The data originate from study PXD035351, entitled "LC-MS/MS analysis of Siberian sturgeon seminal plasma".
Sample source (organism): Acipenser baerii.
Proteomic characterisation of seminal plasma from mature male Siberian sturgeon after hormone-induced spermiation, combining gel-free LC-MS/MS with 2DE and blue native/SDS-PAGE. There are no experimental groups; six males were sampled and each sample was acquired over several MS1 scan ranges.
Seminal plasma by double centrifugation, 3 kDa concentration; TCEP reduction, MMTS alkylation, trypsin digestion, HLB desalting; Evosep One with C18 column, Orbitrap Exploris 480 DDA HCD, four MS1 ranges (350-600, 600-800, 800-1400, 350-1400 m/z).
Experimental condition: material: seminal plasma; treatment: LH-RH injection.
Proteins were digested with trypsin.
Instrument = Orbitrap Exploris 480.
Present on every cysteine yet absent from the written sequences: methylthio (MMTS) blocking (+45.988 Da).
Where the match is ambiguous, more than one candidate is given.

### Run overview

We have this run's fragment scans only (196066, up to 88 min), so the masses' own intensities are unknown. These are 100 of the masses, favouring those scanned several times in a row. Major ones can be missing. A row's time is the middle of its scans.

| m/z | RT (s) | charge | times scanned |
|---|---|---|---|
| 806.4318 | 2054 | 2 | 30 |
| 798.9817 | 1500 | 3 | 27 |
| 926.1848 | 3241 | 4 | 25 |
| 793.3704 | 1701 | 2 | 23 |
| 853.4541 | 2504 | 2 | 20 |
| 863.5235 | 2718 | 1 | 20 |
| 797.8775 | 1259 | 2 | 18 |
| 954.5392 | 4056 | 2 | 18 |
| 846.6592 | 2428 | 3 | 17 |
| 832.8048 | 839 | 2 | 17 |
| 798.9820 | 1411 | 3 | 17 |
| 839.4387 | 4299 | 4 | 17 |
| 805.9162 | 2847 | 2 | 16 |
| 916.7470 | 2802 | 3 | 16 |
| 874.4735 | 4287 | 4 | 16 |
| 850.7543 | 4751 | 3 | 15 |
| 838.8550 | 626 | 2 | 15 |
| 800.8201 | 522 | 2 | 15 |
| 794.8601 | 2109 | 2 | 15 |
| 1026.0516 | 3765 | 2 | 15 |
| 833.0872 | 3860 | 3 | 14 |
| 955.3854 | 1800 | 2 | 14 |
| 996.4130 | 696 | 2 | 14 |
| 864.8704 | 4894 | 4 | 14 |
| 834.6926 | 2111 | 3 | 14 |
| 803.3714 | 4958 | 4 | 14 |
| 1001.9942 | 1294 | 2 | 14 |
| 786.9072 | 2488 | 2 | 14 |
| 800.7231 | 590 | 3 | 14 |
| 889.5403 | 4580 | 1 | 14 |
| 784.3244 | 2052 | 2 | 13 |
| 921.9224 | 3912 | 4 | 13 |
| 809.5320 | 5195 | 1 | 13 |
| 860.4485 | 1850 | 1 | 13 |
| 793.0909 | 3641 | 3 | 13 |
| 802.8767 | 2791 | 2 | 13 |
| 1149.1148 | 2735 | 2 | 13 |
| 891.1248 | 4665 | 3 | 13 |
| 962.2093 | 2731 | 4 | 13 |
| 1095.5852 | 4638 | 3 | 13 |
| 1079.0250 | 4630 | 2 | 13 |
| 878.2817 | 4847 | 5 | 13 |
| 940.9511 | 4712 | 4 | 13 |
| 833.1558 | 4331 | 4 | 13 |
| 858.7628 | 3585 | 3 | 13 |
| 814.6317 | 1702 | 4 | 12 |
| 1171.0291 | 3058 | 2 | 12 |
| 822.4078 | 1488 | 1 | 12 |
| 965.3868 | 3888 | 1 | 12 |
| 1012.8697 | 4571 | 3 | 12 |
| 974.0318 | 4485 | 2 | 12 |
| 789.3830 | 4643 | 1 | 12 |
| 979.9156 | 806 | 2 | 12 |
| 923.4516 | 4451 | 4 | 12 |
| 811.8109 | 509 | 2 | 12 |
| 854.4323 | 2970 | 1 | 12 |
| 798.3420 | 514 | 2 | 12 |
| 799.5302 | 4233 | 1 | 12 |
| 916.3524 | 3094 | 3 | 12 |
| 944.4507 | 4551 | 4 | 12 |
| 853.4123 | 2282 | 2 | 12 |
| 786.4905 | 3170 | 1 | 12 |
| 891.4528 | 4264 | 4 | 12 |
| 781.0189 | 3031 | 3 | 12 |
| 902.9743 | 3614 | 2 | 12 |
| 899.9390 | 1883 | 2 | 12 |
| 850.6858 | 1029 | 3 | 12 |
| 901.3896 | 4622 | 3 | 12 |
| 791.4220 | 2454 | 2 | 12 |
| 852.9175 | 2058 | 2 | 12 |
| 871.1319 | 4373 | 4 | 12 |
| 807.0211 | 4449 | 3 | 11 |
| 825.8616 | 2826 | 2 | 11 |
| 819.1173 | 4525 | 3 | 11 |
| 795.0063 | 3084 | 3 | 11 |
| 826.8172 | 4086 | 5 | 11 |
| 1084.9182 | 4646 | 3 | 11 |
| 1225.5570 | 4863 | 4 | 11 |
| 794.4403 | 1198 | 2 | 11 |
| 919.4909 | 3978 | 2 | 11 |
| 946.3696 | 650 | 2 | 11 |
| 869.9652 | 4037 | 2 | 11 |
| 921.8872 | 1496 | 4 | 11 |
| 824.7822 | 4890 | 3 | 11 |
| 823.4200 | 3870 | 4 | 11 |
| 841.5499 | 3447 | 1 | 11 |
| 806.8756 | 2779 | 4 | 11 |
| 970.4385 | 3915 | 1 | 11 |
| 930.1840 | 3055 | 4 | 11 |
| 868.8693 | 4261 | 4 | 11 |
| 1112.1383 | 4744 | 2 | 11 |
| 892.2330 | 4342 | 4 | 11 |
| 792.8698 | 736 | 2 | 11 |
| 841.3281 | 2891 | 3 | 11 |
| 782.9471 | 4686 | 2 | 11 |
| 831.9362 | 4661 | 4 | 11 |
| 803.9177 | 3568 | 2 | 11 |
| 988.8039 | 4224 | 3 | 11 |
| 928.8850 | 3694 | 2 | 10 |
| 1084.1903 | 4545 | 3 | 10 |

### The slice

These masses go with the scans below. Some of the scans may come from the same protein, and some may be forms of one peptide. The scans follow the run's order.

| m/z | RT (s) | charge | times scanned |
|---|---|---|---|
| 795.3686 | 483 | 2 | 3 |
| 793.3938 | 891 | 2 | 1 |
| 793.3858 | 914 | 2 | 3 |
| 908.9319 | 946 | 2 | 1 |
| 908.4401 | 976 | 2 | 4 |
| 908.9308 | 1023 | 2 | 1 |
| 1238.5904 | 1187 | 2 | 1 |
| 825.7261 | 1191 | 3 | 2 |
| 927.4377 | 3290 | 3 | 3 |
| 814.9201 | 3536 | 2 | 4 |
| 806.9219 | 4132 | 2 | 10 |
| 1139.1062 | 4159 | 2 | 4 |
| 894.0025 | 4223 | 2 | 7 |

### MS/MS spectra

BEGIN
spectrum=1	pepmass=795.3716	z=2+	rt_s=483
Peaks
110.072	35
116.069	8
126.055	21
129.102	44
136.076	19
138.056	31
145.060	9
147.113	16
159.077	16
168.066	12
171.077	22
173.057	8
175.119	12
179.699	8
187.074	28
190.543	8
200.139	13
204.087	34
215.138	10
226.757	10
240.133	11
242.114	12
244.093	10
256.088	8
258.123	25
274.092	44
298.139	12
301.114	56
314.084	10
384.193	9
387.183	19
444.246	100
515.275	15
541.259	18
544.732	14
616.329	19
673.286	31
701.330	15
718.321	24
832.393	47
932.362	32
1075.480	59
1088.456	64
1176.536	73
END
Peak labels:
y1: 147.11
y4: 444.25
y5: 515.28
y6: 616.33
y8: 832.39
y10: 1075.48
y11: 1176.54
b2: 187.07
b3: 301.11
y1-H2O: 129.10
a2: 159.08
int(APA): 240.13
int(PAE): 298.14
Top hit: GENLTDQSETAPAEK
Conf.: very high, 99%
Not ruled out: nothing close
Protein: Butyrophilin-like protein 1 (Btnl1, A0AAD8CR88, Acipenser oxyrinchus)

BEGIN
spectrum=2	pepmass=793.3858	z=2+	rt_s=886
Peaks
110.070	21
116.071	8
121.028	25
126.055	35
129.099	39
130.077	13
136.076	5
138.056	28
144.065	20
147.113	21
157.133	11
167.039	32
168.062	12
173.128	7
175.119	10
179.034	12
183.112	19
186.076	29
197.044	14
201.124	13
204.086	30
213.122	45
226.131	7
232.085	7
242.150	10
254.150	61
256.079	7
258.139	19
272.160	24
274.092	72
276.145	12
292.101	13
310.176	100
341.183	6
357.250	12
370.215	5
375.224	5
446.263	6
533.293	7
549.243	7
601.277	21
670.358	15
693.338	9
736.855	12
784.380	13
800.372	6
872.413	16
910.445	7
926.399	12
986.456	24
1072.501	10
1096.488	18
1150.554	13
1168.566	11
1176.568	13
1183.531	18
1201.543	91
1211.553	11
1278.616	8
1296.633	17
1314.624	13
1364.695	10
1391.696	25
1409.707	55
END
Peak labels:
y1: 147.11
y3: 375.22
y4: 446.26
y5: 533.29
y6: 670.36
y8: 872.41
y9: 986.46
y11: 1201.54
y11++: 601.28
y12: 1314.62
y13++: 693.34
y14++: 736.86
b2: 201.12
b3: 272.16
y10-NH3++: 549.24
y11-H2O: 1183.53
b2-H2O: 183.11
b3-H2O: 254.15
a2: 173.13
imm(H): 110.07
Top hit: LSAISQNSDHSAVEK
Conf.: high, 90%
Not ruled out: nothing close
Protein: Uncharacterized protein (EOD39_19357, A0A444UYH2, Acipenser ruthenus)

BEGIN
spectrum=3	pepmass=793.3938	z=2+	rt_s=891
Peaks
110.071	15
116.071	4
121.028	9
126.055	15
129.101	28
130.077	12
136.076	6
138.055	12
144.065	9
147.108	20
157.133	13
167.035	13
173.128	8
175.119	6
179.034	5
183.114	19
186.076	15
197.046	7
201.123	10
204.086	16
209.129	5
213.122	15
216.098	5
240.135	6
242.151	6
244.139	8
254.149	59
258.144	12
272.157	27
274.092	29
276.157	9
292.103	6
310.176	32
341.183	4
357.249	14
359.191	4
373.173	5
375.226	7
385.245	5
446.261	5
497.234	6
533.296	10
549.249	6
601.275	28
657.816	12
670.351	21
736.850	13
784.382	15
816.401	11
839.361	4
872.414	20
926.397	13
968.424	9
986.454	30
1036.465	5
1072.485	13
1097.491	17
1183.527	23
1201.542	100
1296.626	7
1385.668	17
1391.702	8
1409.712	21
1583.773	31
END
Same precursor as scan 2 and at about the same time. Recurring here: that scan's y4, y5, y6, y8, y9, y11, y11++ and y14++.
Peak labels:
y2: 276.16
y3: 375.23
y4: 446.26
y5: 533.30
y6: 670.35
y8: 872.41
y9: 986.45
y11: 1201.54
y11++: 601.28
y12++: 657.82
y13: 1385.67
y14++: 736.85
b2: 201.12
b3: 272.16
b4: 385.25
y1-H2O: 129.10
y2-H2O: 258.14
y10-NH3: 1097.49
y10-NH3++: 549.25
y11-H2O: 1183.53
y12-H2O: 1296.63
b2-H2O: 183.11
b3-H2O: 254.15
b10-NH3: 1036.47
a2: 173.13
a4: 357.25
prec-H2O++: 784.38
int(SQ): 216.10
int(SAIS): 359.19
imm(H): 110.07
Top hit: LSAISQNSDHSAVEK
Conf.: very high, 99%
Not ruled out: nothing close
Protein: Uncharacterized protein (EOD39_19357, A0A444UYH2, Acipenser ruthenus)

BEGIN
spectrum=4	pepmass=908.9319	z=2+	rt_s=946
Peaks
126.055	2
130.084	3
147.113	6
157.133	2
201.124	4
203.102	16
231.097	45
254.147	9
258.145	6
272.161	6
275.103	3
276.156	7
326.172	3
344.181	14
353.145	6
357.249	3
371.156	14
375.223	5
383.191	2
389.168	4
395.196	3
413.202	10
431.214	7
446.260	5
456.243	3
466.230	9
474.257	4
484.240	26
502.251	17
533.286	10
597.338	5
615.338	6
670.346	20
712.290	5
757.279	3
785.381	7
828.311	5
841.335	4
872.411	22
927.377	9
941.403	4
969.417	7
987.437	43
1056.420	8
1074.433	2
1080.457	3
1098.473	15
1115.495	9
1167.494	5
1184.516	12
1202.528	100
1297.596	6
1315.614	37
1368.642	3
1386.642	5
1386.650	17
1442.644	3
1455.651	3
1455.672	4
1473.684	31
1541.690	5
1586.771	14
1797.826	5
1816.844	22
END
Relative to scan 3, this peptide measures about 231.08 Da heavier. Shared peaks include that scan's y2, y3, y4, y6 and y8.
Peak labels:
y1: 147.11
y2: 276.16
y3: 375.22
y4: 446.26
y6: 670.35
y7: 785.38
y8: 872.41
y9: 987.44
y10: 1115.50
y11: 1202.53
y12: 1315.61
y13: 1386.65
y14: 1473.68
y15: 1586.77
b2: 231.10
b3: 344.18
b4: 431.21
b5: 502.25
b6: 615.34
b14: 1442.64
y1-NH3: 130.08
y2-H2O: 258.15
y10-NH3: 1098.47
y11-H2O: 1184.52
y12-H2O: 1297.60
y13-H2O: 1368.64
y14-H2O: 1455.67
b3-H2O: 326.17
b4-H2O: 413.20
b5-H2O: 484.24
a2: 203.10
a5: 474.26
int(LS): 201.12
int(LSA): 272.16
Top hit: TELSAISQN[Deamidated]SDHSAVEK
Conf.: very high, 99%
Not ruled out: nothing close
Protein: Uncharacterized protein (EOD39_19357, A0A444UYH2, Acipenser ruthenus)

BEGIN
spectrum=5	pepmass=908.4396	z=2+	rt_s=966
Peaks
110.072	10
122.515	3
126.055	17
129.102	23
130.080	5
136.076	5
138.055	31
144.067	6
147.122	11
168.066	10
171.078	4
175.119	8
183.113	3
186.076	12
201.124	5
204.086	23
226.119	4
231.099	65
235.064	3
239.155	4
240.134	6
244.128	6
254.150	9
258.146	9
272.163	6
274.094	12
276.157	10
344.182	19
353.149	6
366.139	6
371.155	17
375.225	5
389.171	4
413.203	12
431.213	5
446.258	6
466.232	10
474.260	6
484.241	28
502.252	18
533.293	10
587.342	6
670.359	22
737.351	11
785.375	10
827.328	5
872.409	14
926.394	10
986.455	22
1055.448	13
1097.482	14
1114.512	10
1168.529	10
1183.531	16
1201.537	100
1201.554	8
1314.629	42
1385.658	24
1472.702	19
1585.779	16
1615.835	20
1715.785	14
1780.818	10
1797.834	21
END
Compared with scan 4, the neutral mass is about 0.98 Da lighter. The peaks in common include that scan's b4, b5, y2, y3, y4, y6, y7 and y8. Moved by the same mass: scan 4's y9 to 986.46, y10 to 1114.51, y11 to 1201.54, y12 to 1314.63, y13 to 1385.66.
Peak labels:
y2: 276.16
y3: 375.23
y4: 446.26
y5: 533.29
y6: 670.36
y7: 785.38
y8: 872.41
y9: 986.46
y10: 1114.51
y11: 1201.54
y12: 1314.63
y13: 1385.66
y14: 1472.70
y15: 1585.78
b2: 231.10
b3: 344.18
b4: 431.21
b5: 502.25
y1-H2O: 129.10
y2-H2O: 258.15
y10-NH3: 1097.48
y11-H2O: 1183.53
b4-H2O: 413.20
b5-H2O: 484.24
int(LS-H2O): 183.11
int(LS): 201.12
int(LSA-H2O): 254.15
int(LSA): 272.16
imm(H): 110.07
Top hit: TELSAISQNSDHSAVEK
Conf.: very high, 99%
Not ruled out: nothing close
Protein: Uncharacterized protein (EOD39_19357, A0A444UYH2, Acipenser ruthenus)

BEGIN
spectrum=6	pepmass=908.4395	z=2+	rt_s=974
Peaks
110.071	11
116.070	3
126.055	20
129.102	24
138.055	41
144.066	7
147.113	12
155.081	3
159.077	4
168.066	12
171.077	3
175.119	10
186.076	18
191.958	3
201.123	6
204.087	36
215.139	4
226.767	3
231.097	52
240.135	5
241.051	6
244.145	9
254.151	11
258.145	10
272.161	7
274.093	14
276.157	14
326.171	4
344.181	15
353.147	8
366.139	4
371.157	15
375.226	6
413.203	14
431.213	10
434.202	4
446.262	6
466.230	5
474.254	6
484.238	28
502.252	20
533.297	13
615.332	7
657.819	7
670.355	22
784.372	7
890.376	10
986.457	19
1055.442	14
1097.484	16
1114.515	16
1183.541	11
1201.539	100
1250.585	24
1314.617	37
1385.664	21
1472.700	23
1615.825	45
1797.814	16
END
Same precursor as scan 5 and at about the same time. The peaks in common include scan 5's y5, y6, y9, y10, y11, y12, y13 and y14.
Peak labels:
y1: 147.11
y2: 276.16
y3: 375.23
y4: 446.26
y5: 533.30
y6: 670.36
y9: 986.46
y10: 1114.52
y11: 1201.54
y12: 1314.62
y12++: 657.82
y13: 1385.66
y14: 1472.70
b2: 231.10
b3: 344.18
b4: 431.21
b5: 502.25
b6: 615.33
y1-H2O: 129.10
y2-H2O: 258.15
y10-NH3: 1097.48
y11-H2O: 1183.54
b3-H2O: 326.17
b4-H2O: 413.20
b5-H2O: 484.24
a5: 474.25
int(SA): 159.08
int(LS): 201.12
int(LSA-H2O): 254.15
int(LSA): 272.16
imm(H): 110.07
Top hit: TELSAISQNSDHSAVEK
Conf.: very high, 99%
Not ruled out: nothing close
Protein: Uncharacterized protein (EOD39_19357, A0A444UYH2, Acipenser ruthenus)

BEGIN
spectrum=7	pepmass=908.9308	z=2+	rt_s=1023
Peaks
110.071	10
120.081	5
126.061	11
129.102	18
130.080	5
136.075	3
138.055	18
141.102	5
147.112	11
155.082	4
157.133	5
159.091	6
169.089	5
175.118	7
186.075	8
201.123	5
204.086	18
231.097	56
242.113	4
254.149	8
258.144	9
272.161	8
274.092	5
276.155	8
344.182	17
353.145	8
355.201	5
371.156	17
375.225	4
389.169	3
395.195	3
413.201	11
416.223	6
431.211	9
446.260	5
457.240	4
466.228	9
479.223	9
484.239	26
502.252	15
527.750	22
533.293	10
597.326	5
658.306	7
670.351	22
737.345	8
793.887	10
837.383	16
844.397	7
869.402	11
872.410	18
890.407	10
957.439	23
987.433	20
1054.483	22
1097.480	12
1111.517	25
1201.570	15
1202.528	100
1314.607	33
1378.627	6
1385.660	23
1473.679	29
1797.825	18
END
The same precursor as scan 4. Recurring here: that scan's y2, y3, y4, y6, y8, y9, y11 and y14.
Peak labels:
y1: 147.11
y2: 276.16
y3: 375.23
y4: 446.26
y5: 533.29
y6: 670.35
y8: 872.41
y9: 987.43
y11: 1202.53
y12++: 658.31
y14: 1473.68
y14++: 737.35
y15++: 793.89
b2: 231.10
b3: 344.18
b4: 431.21
b5: 502.25
y1-H2O: 129.10
y2-H2O: 258.14
y10-H2O: 1097.48
b4-H2O: 413.20
b5-H2O: 484.24
b6-H2O: 597.33
int(LS): 201.12
int(LSA-H2O): 254.15
int(LSA): 272.16
imm(H): 110.07
Top hit: TELSAISQN[Deamidated]SDHSAVEK
Conf.: very high, 98%
Not ruled out: nothing close
Protein: Uncharacterized protein (EOD39_19357, A0A444UYH2, Acipenser ruthenus)

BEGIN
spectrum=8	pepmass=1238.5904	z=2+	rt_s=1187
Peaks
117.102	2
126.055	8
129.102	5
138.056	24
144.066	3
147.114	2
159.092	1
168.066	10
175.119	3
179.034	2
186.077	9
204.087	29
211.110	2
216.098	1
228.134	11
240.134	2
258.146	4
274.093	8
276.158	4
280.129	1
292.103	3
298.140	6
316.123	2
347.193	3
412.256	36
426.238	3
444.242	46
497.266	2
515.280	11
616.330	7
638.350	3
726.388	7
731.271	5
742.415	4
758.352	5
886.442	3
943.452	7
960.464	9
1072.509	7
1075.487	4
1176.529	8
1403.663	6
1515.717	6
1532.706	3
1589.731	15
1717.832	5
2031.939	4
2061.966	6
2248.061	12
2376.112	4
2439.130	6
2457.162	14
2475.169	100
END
Peak labels:
y1: 147.11
y2: 276.16
y3: 347.19
y4: 444.24
y5: 515.28
y6: 616.33
y9: 960.46
y10: 1075.49
y11: 1176.53
y13: 1403.66
y14: 1532.71
y15: 1589.73
y16: 1717.83
y19: 2061.97
y20: 2248.06
y21: 2376.11
b2: 228.13
b6: 758.35
b7: 886.44
b8: 943.45
b9: 1072.51
b13: 1515.72
b18: 2031.94
y1-H2O: 129.10
y2-H2O: 258.15
y4-H2O: 426.24
y5-H2O: 497.27
b2-NH3: 211.11
prec: 2475.17
int(TN): 216.10
int(APA): 240.13
int(PAE-H2O): 280.13
int(PAE): 298.14
imm(W): 159.09
Top hit: VQWTNEKGENLTDQSETAPAEK with an M+1 precursor
Conf.: very high, 99%
Not ruled out: nothing close
Protein: Butyrophilin-like protein 1 (Btnl1, A0AAD8CR88, Acipenser oxyrinchus)

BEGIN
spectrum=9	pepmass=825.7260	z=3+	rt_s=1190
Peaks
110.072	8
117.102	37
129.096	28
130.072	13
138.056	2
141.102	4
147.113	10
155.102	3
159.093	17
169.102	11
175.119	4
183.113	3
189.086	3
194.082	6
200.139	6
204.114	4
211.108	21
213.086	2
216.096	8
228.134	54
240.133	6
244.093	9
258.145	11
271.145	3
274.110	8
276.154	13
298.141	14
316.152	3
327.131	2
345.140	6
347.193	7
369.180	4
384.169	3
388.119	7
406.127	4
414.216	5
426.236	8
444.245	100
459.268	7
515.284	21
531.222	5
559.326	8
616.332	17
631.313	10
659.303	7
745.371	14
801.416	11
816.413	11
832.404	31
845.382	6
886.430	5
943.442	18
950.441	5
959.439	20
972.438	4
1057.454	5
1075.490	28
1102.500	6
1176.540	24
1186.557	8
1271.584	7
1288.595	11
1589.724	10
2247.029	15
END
Compared with scan 1, the neutral mass is about 885.43 Da heavier. Shared peaks include that scan's y1, y4, y5, y6, y8, y10 and y11. Shifted by that mass: scan 1's b3 to 1186.56 (b10 here).
Peak labels:
y1: 147.11
y2: 276.15
y3: 347.19
y4: 444.25
y5: 515.28
y5++: 258.15
y6: 616.33
y7: 745.37
y8: 832.40
y10: 1075.49
y11: 1176.54
y15: 1589.72
b2: 228.13
b3: 414.22
b10: 1186.56
y4-H2O: 426.24
y9-NH3: 943.44
b2-NH3: 211.11
b17-NH3++: 972.44
a2: 200.14
int(TN): 216.10
int(APA): 240.13
int(NE): 244.09
int(PAE): 298.14
int(TNE-H2O): 327.13
int(TNE): 345.14
int(APAE): 369.18
int(WTNE): 531.22
imm(W): 159.09
Top hit: VQWTNEKGENLTDQSETAPAEK
Conf.: very high, 99%
Not ruled out: nothing close
Protein: Butyrophilin-like protein 1 (Btnl1, A0AAD8CR88, Acipenser oxyrinchus)

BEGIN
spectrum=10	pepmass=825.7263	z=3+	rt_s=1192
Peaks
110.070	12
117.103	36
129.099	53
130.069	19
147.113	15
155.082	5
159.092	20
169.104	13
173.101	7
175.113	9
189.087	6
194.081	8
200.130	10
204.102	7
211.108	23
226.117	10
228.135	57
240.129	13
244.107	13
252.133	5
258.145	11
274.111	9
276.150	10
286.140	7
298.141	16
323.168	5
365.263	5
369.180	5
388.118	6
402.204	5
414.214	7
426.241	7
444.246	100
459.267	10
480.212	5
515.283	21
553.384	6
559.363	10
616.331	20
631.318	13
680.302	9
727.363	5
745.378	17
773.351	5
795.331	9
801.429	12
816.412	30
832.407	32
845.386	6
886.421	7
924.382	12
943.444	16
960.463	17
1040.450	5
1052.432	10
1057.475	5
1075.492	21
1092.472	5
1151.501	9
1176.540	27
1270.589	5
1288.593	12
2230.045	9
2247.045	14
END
The same precursor as scan 9 and at about the same time. The peaks in common include that scan's y4, y5, y5++, y6, y7, y8, y10 and y11.
Peak labels:
y1: 147.11
y4: 444.25
y5: 515.28
y5++: 258.15
y6: 616.33
y7: 745.38
y8: 832.41
y9: 960.46
y10: 1075.49
y11: 1176.54
b2: 228.14
b3: 414.21
y2-NH3++: 130.07
y7-H2O: 727.36
y9-NH3: 943.44
y10-H2O: 1057.48
y20-H2O: 2230.05
b2-NH3: 211.11
int(PAE): 298.14
int(APAE): 369.18
imm(W): 159.09
Top hit: VQWTNEKGENLTDQSETAPAEK
Conf.: very high, 99%
Not ruled out: nothing close
Protein: Butyrophilin-like protein 1 (Btnl1, A0AAD8CR88, Acipenser oxyrinchus)

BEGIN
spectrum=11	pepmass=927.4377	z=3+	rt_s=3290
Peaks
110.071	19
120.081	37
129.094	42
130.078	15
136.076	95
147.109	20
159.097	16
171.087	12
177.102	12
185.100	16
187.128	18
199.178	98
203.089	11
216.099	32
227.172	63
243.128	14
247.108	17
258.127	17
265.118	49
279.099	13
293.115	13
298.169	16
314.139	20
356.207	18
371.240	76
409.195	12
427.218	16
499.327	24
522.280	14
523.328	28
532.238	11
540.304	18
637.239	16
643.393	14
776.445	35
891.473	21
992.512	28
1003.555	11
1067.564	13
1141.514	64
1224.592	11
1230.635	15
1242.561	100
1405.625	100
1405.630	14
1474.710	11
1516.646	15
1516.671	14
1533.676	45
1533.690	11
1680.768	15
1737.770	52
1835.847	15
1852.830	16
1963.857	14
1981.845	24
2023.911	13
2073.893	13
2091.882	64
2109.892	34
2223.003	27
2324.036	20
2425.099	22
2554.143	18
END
Peak labels:
y3: 371.24
y4: 499.33
y6: 776.45
y7: 891.47
y8: 992.51
y9: 1141.51
y10: 1242.56
y11: 1405.63
y12: 1533.68
y13: 1680.77
y14: 1737.77
y15: 1852.83
y16: 1981.85
y17: 2109.89
y18: 2223.00
y19: 2324.04
y20: 2425.10
y21: 2554.14
b2: 227.17
y12-NH3: 1516.65
y16-H2O: 1963.86
y17-H2O: 2091.88
b5-H2O: 540.30
a2: 199.18
int(YT-H2O): 247.11
int(YT): 265.12
imm(F): 120.08
imm(Y): 136.08
Top hit: LLETTLQEDGFQYTCTDNYKPVR
Conf.: very high, 99%
Not ruled out: nothing close
Protein: ADP-ribosyl cyclase/cyclic ADP-ribose hydrolase (BST1, A0AAD8LTA2, Acipenser oxyrinchus)

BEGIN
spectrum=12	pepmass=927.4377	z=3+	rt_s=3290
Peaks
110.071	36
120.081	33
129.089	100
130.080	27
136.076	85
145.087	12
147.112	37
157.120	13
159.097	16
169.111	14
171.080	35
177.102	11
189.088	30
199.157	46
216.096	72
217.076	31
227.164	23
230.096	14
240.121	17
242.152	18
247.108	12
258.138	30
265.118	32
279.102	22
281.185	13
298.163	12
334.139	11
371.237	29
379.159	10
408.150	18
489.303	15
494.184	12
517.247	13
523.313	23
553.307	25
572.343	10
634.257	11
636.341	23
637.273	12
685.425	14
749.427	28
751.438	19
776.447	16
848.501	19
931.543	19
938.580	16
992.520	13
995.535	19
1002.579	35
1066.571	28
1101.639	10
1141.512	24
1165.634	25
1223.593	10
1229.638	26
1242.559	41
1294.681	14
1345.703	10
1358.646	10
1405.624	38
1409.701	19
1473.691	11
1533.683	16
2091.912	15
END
The same precursor as scan 11 and at about the same time. Recurring here: that scan's y3, y6, y8, y9, y10, y11 and y12.
Peak labels:
y3: 371.24
y6: 776.45
y8: 992.52
y9: 1141.51
y10: 1242.56
y11: 1405.62
y12: 1533.68
b12-NH3: 1358.65
int(TDNY): 494.18
imm(F): 120.08
imm(Y): 136.08
Top hit: LLETTLQEDGFQYTCTDNYKPVR
Conf.: high, 90%
Not ruled out: nothing close
Protein: ADP-ribosyl cyclase/cyclic ADP-ribose hydrolase (BST1, A0AAD8LTA2, Acipenser oxyrinchus)

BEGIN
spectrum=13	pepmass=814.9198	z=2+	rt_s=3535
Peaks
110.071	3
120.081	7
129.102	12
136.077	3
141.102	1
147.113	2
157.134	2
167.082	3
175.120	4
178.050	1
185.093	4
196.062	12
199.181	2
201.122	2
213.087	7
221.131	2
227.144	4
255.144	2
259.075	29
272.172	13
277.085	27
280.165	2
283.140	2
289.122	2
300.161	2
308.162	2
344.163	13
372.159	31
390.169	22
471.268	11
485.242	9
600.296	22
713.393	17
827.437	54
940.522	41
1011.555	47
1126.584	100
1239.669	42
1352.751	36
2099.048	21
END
Peak labels:
y1: 175.12
y2: 272.17
y4: 471.27
y6: 713.39
y7: 827.44
y8: 940.52
y9: 1011.56
y10: 1126.58
y11: 1239.67
y12: 1352.75
b2: 277.09
b3: 390.17
y2-NH3: 255.14
b2-CH4SO: 213.09
b2-H2O: 259.08
b3-H2O: 372.16
b4-H2O: 485.24
Top hit: EM[Oxidation]LLDALNLEQAPR
Conf.: very high, 99%
Not ruled out: nothing close
Protein: Uncharacterized protein (EOD39_19357, A0A444UYH2, Acipenser ruthenus)

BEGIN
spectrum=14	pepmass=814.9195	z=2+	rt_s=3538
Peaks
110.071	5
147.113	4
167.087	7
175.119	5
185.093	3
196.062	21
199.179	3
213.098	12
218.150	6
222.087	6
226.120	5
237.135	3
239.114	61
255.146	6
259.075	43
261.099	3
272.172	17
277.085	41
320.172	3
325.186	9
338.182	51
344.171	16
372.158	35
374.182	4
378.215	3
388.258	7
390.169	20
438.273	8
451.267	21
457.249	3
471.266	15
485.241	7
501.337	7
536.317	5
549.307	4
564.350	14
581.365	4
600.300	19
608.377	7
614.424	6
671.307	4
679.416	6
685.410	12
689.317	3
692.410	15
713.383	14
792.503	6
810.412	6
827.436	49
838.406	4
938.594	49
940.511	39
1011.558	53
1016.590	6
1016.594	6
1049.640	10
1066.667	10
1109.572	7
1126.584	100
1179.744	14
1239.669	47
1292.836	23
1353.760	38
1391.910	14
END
Same precursor as scan 13 and at about the same time. Shared peaks include scan 13's y1, y2, y4, y7, y8, y9, y10 and y11.
Peak labels:
y1: 175.12
y2: 272.17
y4: 471.27
y7: 827.44
y8: 940.51
y9: 1011.56
y10: 1126.58
y11: 1239.67
b2: 277.09
b3: 390.17
b6: 689.32
y2-NH3: 255.15
y7-NH3: 810.41
b2-H2O: 259.08
b3-H2O: 372.16
b4-H2O: 485.24
b6-H2O: 671.31
Top hit: EM[Oxidation]LLDALNLEQAPR
Conf.: very high, 99%
Not ruled out: nothing close
Protein: Uncharacterized protein (EOD39_19357, A0A444UYH2, Acipenser ruthenus)
Probable second peptide in the scan: THVLLQPQVILGIAK (2+), giving y1 147.11, y2 218.15, b2 239.11, b3 338.18, y4 388.26, b4 451.27, y5 501.34, b5 564.35, y6 614.42, b6 692.41, b9 1016.59, y10 1066.67, y11 1179.74, y12 1292.84

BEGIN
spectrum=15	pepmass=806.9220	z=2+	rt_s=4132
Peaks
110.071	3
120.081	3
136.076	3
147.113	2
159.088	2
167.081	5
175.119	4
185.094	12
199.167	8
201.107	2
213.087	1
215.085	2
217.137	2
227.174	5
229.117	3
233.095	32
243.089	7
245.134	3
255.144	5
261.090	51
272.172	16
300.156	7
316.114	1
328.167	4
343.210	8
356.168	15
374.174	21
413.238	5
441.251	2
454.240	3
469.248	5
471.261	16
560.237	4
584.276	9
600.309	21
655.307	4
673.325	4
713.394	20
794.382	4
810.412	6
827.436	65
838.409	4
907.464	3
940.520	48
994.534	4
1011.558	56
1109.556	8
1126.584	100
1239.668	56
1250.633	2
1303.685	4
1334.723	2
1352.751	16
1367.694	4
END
Compared with scan 14, this peptide measures about 15.99 Da lighter. Recurring here: scan 14's y1, y2, y7, y8, y9, y10 and y11. Shifted by that mass: that scan's b2 to 261.09, b3 to 374.17, b6 to 673.33.
Peak labels:
y1: 175.12
y2: 272.17
y3: 343.21
y5: 600.31
y6: 713.39
y7: 827.44
y8: 940.52
y9: 1011.56
y10: 1126.58
y11: 1239.67
y12: 1352.75
b2: 261.09
b3: 374.17
b6: 673.33
y2-NH3: 255.14
y4-NH3: 454.24
y7-NH3: 810.41
y9-NH3: 994.53
y10-NH3: 1109.56
b4-H2O: 469.25
b5-H2O: 584.28
b6-H2O: 655.31
a2: 233.10
int(ML-CO): 217.14
int(LL): 227.17
int(LD): 229.12
int(ML): 245.13
int(LDA): 300.16
int(LLDA): 413.24
Top hit: EMLLDALNLEQAPR
Conf.: very high, 99%
Not ruled out: nothing close
Protein: Uncharacterized protein (EOD39_19357, A0A444UYH2, Acipenser ruthenus)

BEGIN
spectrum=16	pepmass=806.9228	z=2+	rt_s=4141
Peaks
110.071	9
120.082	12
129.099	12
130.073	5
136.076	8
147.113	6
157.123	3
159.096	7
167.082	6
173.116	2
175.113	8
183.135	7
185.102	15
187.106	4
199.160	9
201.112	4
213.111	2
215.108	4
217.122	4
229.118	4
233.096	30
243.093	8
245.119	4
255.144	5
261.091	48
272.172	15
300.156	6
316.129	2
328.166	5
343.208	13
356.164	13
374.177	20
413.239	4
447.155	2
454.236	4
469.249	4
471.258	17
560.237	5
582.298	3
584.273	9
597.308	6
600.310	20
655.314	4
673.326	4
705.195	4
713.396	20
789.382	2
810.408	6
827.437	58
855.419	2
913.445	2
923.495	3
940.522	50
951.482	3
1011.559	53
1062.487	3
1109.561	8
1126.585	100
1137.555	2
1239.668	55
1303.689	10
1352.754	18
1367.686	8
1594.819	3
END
Same precursor as scan 15 and at about the same time. Shared peaks include that scan's y5, y6, y7, y8, y9, y10, y11 and y12.
Peak labels:
y2: 272.17
y3: 343.21
y5: 600.31
y6: 713.40
y7: 827.44
y8: 940.52
y9: 1011.56
y10: 1126.59
y11: 1239.67
y12: 1352.75
b2: 261.09
b3: 374.18
b6: 673.33
y2-NH3: 255.14
y5-H2O: 582.30
y7-NH3: 810.41
y8-NH3: 923.50
y10-NH3: 1109.56
b3-H2O: 356.16
b4-H2O: 469.25
b5-H2O: 584.27
b6-H2O: 655.31
a2: 233.10
int(LD): 229.12
int(LDA): 300.16
int(LLDA): 413.24
Top hit: EMLLDALNLEQAPR
Conf.: very high, 99%
Not ruled out: nothing close
Protein: Uncharacterized protein (EOD39_19357, A0A444UYH2, Acipenser ruthenus)

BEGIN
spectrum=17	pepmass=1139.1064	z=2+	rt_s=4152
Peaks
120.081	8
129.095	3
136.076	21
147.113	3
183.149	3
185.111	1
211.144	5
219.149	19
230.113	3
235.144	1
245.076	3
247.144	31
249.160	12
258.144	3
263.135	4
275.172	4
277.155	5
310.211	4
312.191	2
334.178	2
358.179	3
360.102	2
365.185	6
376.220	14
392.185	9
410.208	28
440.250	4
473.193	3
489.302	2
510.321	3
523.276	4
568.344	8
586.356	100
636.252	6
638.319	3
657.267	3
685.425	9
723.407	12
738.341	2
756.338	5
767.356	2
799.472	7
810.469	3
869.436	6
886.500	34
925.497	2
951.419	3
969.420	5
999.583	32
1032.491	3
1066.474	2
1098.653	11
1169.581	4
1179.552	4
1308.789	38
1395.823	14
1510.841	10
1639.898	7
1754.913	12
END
Peak labels:
y1: 147.11
y2: 275.17
y3: 376.22
y4: 489.30
y5: 586.36
y6: 685.43
y7: 799.47
y8: 886.50
y9: 999.58
y10: 1098.65
y12: 1308.79
y13: 1395.82
y14: 1510.84
y15: 1639.90
y16: 1754.91
b2: 247.14
b3: 410.21
b5: 638.32
b6: 767.36
b8: 969.42
b9: 1066.47
b10: 1179.55
y2-NH3: 258.14
y5-H2O: 568.34
y17-H2O++: 925.50
a2: 219.15
int(PL-CO): 183.15
int(PL): 211.14
int(TQ): 230.11
int(DE): 245.08
int(YI-CO): 249.16
int(YI): 277.16
int(PLV): 310.21
int(PLT): 312.19
int(DED): 360.10
int(PLTQ): 440.25
imm(F): 120.08
imm(Y): 136.08
Top hit: FVYIDEDSPLVISNVPLTQK
Conf.: very high, 99%
Not ruled out: nothing close
Protein: Uncharacterized protein (EOD39_19357, A0A444UYH2, Acipenser ruthenus)

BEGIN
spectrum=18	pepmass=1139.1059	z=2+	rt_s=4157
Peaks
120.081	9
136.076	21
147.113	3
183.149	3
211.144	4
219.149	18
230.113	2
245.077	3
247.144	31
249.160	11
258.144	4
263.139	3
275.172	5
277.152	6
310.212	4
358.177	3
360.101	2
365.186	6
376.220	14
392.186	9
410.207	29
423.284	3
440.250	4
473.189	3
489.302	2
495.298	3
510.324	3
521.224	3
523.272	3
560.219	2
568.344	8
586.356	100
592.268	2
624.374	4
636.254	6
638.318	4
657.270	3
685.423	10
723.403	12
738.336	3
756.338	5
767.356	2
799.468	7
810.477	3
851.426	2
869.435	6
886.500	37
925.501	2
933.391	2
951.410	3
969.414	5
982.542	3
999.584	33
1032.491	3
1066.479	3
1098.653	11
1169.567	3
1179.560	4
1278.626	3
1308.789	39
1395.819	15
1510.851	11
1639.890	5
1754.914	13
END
Same precursor as scan 17 and at about the same time. The peaks in common include scan 17's y8, y9, y10, y12, y13, y14, y15 and y16.
Peak labels:
y1: 147.11
y2: 275.17
y3: 376.22
y4: 489.30
y5: 586.36
y6: 685.42
y7: 799.47
y8: 886.50
y9: 999.58
y10: 1098.65
y12: 1308.79
y13: 1395.82
y14: 1510.85
y15: 1639.89
y16: 1754.91
b2: 247.14
b3: 410.21
b5: 638.32
b6: 767.36
b8: 969.41
b9: 1066.48
b10: 1179.56
b11: 1278.63
y2-NH3: 258.14
y5-H2O: 568.34
y17-H2O++: 925.50
b8-H2O: 951.41
a2: 219.15
int(PL-CO): 183.15
int(PL): 211.14
int(TQ): 230.11
int(DE): 245.08
int(VY): 263.14
int(PLV): 310.21
int(DED): 360.10
int(PLTQ): 440.25
int(IDED): 473.19
int(YIDE): 521.22
int(PLVISN): 624.37
imm(F): 120.08
imm(Y): 136.08
Top hit: FVYIDEDSPLVISNVPLTQK
Conf.: very high, 99%
Not ruled out: nothing close
Protein: Uncharacterized protein (EOD39_19357, A0A444UYH2, Acipenser ruthenus)

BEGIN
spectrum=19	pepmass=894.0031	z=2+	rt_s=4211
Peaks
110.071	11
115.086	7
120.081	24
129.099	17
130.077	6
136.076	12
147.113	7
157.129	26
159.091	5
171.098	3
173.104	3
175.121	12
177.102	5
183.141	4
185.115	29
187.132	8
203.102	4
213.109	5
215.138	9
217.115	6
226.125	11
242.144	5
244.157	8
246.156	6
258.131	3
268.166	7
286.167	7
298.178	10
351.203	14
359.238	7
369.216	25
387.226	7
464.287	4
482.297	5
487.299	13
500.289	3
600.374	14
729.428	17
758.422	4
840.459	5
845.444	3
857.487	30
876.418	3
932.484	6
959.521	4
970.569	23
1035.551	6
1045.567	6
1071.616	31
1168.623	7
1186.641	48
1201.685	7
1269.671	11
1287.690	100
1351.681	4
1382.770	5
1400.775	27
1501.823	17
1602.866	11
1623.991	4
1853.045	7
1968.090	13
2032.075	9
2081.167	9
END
Peak labels:
y1: 175.12
y3: 359.24
y10: 1186.64
y11: 1287.69
y12: 1400.78
y13: 1501.82
b2: 215.14
b4: 387.23
y10-H2O: 1168.62
y11-H2O: 1269.67
y12-H2O: 1382.77
b3-H2O: 268.17
b4-H2O: 369.22
b5-H2O: 482.30
Top hit: TLATITRDAETRVALR
Conf.: high, 90%
Not ruled out: nothing close
Protein: Armadillo repeat-containing protein 3 isoform X1 (Armc3, A0AAD8LRM1, Acipenser oxyrinchus)

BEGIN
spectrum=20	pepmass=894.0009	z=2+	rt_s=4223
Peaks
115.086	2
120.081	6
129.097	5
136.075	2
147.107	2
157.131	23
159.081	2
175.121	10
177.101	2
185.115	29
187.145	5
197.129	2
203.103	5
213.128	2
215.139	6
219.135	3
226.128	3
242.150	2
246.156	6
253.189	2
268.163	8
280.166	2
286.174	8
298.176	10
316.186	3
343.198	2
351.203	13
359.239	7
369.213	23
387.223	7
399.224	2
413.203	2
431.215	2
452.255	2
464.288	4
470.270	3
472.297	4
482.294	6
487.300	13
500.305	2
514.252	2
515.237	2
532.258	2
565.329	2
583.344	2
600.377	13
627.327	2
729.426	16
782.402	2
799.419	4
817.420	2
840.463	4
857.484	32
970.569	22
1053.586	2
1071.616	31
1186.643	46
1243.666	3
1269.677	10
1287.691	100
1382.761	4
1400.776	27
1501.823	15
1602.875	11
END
Same precursor as scan 19 and at about the same time. Shared peaks include scan 19's b2, b4, y1, y3, y10, y11, y12 and y13.
Peak labels:
y1: 175.12
y3: 359.24
y10: 1186.64
y11: 1287.69
y12: 1400.78
y13: 1501.82
b2: 215.14
b3: 286.17
b4: 387.22
b5: 500.31
y11-H2O: 1269.68
y12-H2O: 1382.76
b2-H2O: 197.13
b3-H2O: 268.16
b4-H2O: 369.21
b5-H2O: 482.29
b6-H2O: 583.34
a2: 187.15
int(TIT-H2O): 298.18
int(TIT): 316.19
Top hit: TLATITRDAETRVALR
Conf.: high, 90%
Not ruled out: nothing close
Protein: Armadillo repeat-containing protein 3 isoform X1 (Armc3, A0AAD8LRM1, Acipenser oxyrinchus)

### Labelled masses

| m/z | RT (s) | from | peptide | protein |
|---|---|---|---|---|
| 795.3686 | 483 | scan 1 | GENLTDQSETAPAEK | Btnl1 |
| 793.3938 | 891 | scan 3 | LSAISQNSDHSAVEK | Uncharacterized protein (A0A444UYH2) |
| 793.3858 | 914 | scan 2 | LSAISQNSDHSAVEK | Uncharacterized protein (A0A444UYH2) |
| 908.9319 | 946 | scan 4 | TELSAISQN[Deamidated]SDHSAVEK | Uncharacterized protein (A0A444UYH2) |
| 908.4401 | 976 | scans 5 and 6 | TELSAISQNSDHSAVEK | Uncharacterized protein (A0A444UYH2) |
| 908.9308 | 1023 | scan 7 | TELSAISQN[Deamidated]SDHSAVEK | Uncharacterized protein (A0A444UYH2) |
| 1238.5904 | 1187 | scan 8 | VQWTNEKGENLTDQSETAPAEK with an M+1 precursor | Btnl1 |
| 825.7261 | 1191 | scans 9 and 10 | VQWTNEKGENLTDQSETAPAEK | Btnl1 |
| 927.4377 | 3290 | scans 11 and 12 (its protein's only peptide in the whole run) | LLETTLQEDGFQYTCTDNYKPVR | BST1 (rests on one peptide) |
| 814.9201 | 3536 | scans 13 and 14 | EM[Oxidation]LLDALNLEQAPR | Uncharacterized protein (A0A444UYH2) |
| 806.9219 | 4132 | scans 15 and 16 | EMLLDALNLEQAPR | Uncharacterized protein (A0A444UYH2) |
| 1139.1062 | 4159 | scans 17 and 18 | FVYIDEDSPLVISNVPLTQK | Uncharacterized protein (A0A444UYH2) |
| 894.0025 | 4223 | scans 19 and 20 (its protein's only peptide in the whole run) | TLATITRDAETRVALR | Armc3 (rests on one peptide) |

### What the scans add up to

- Scans 1, 8, 9 and 10: 2 peptides of Butyrophilin-like protein 1 (Btnl1, A0AAD8CR88, Acipenser oxyrinchus). These scans cover residues 65-86 of its 150 residues.
- Scans 2, 3, 4, 5, 6, 7, 13, 14, 15, 16, 17 and 18: 4 peptides of Uncharacterized protein (EOD39_19357, A0A444UYH2, Acipenser ruthenus). These scans cover residues 41-54, 69-85 and 193-212 of its 222 residues.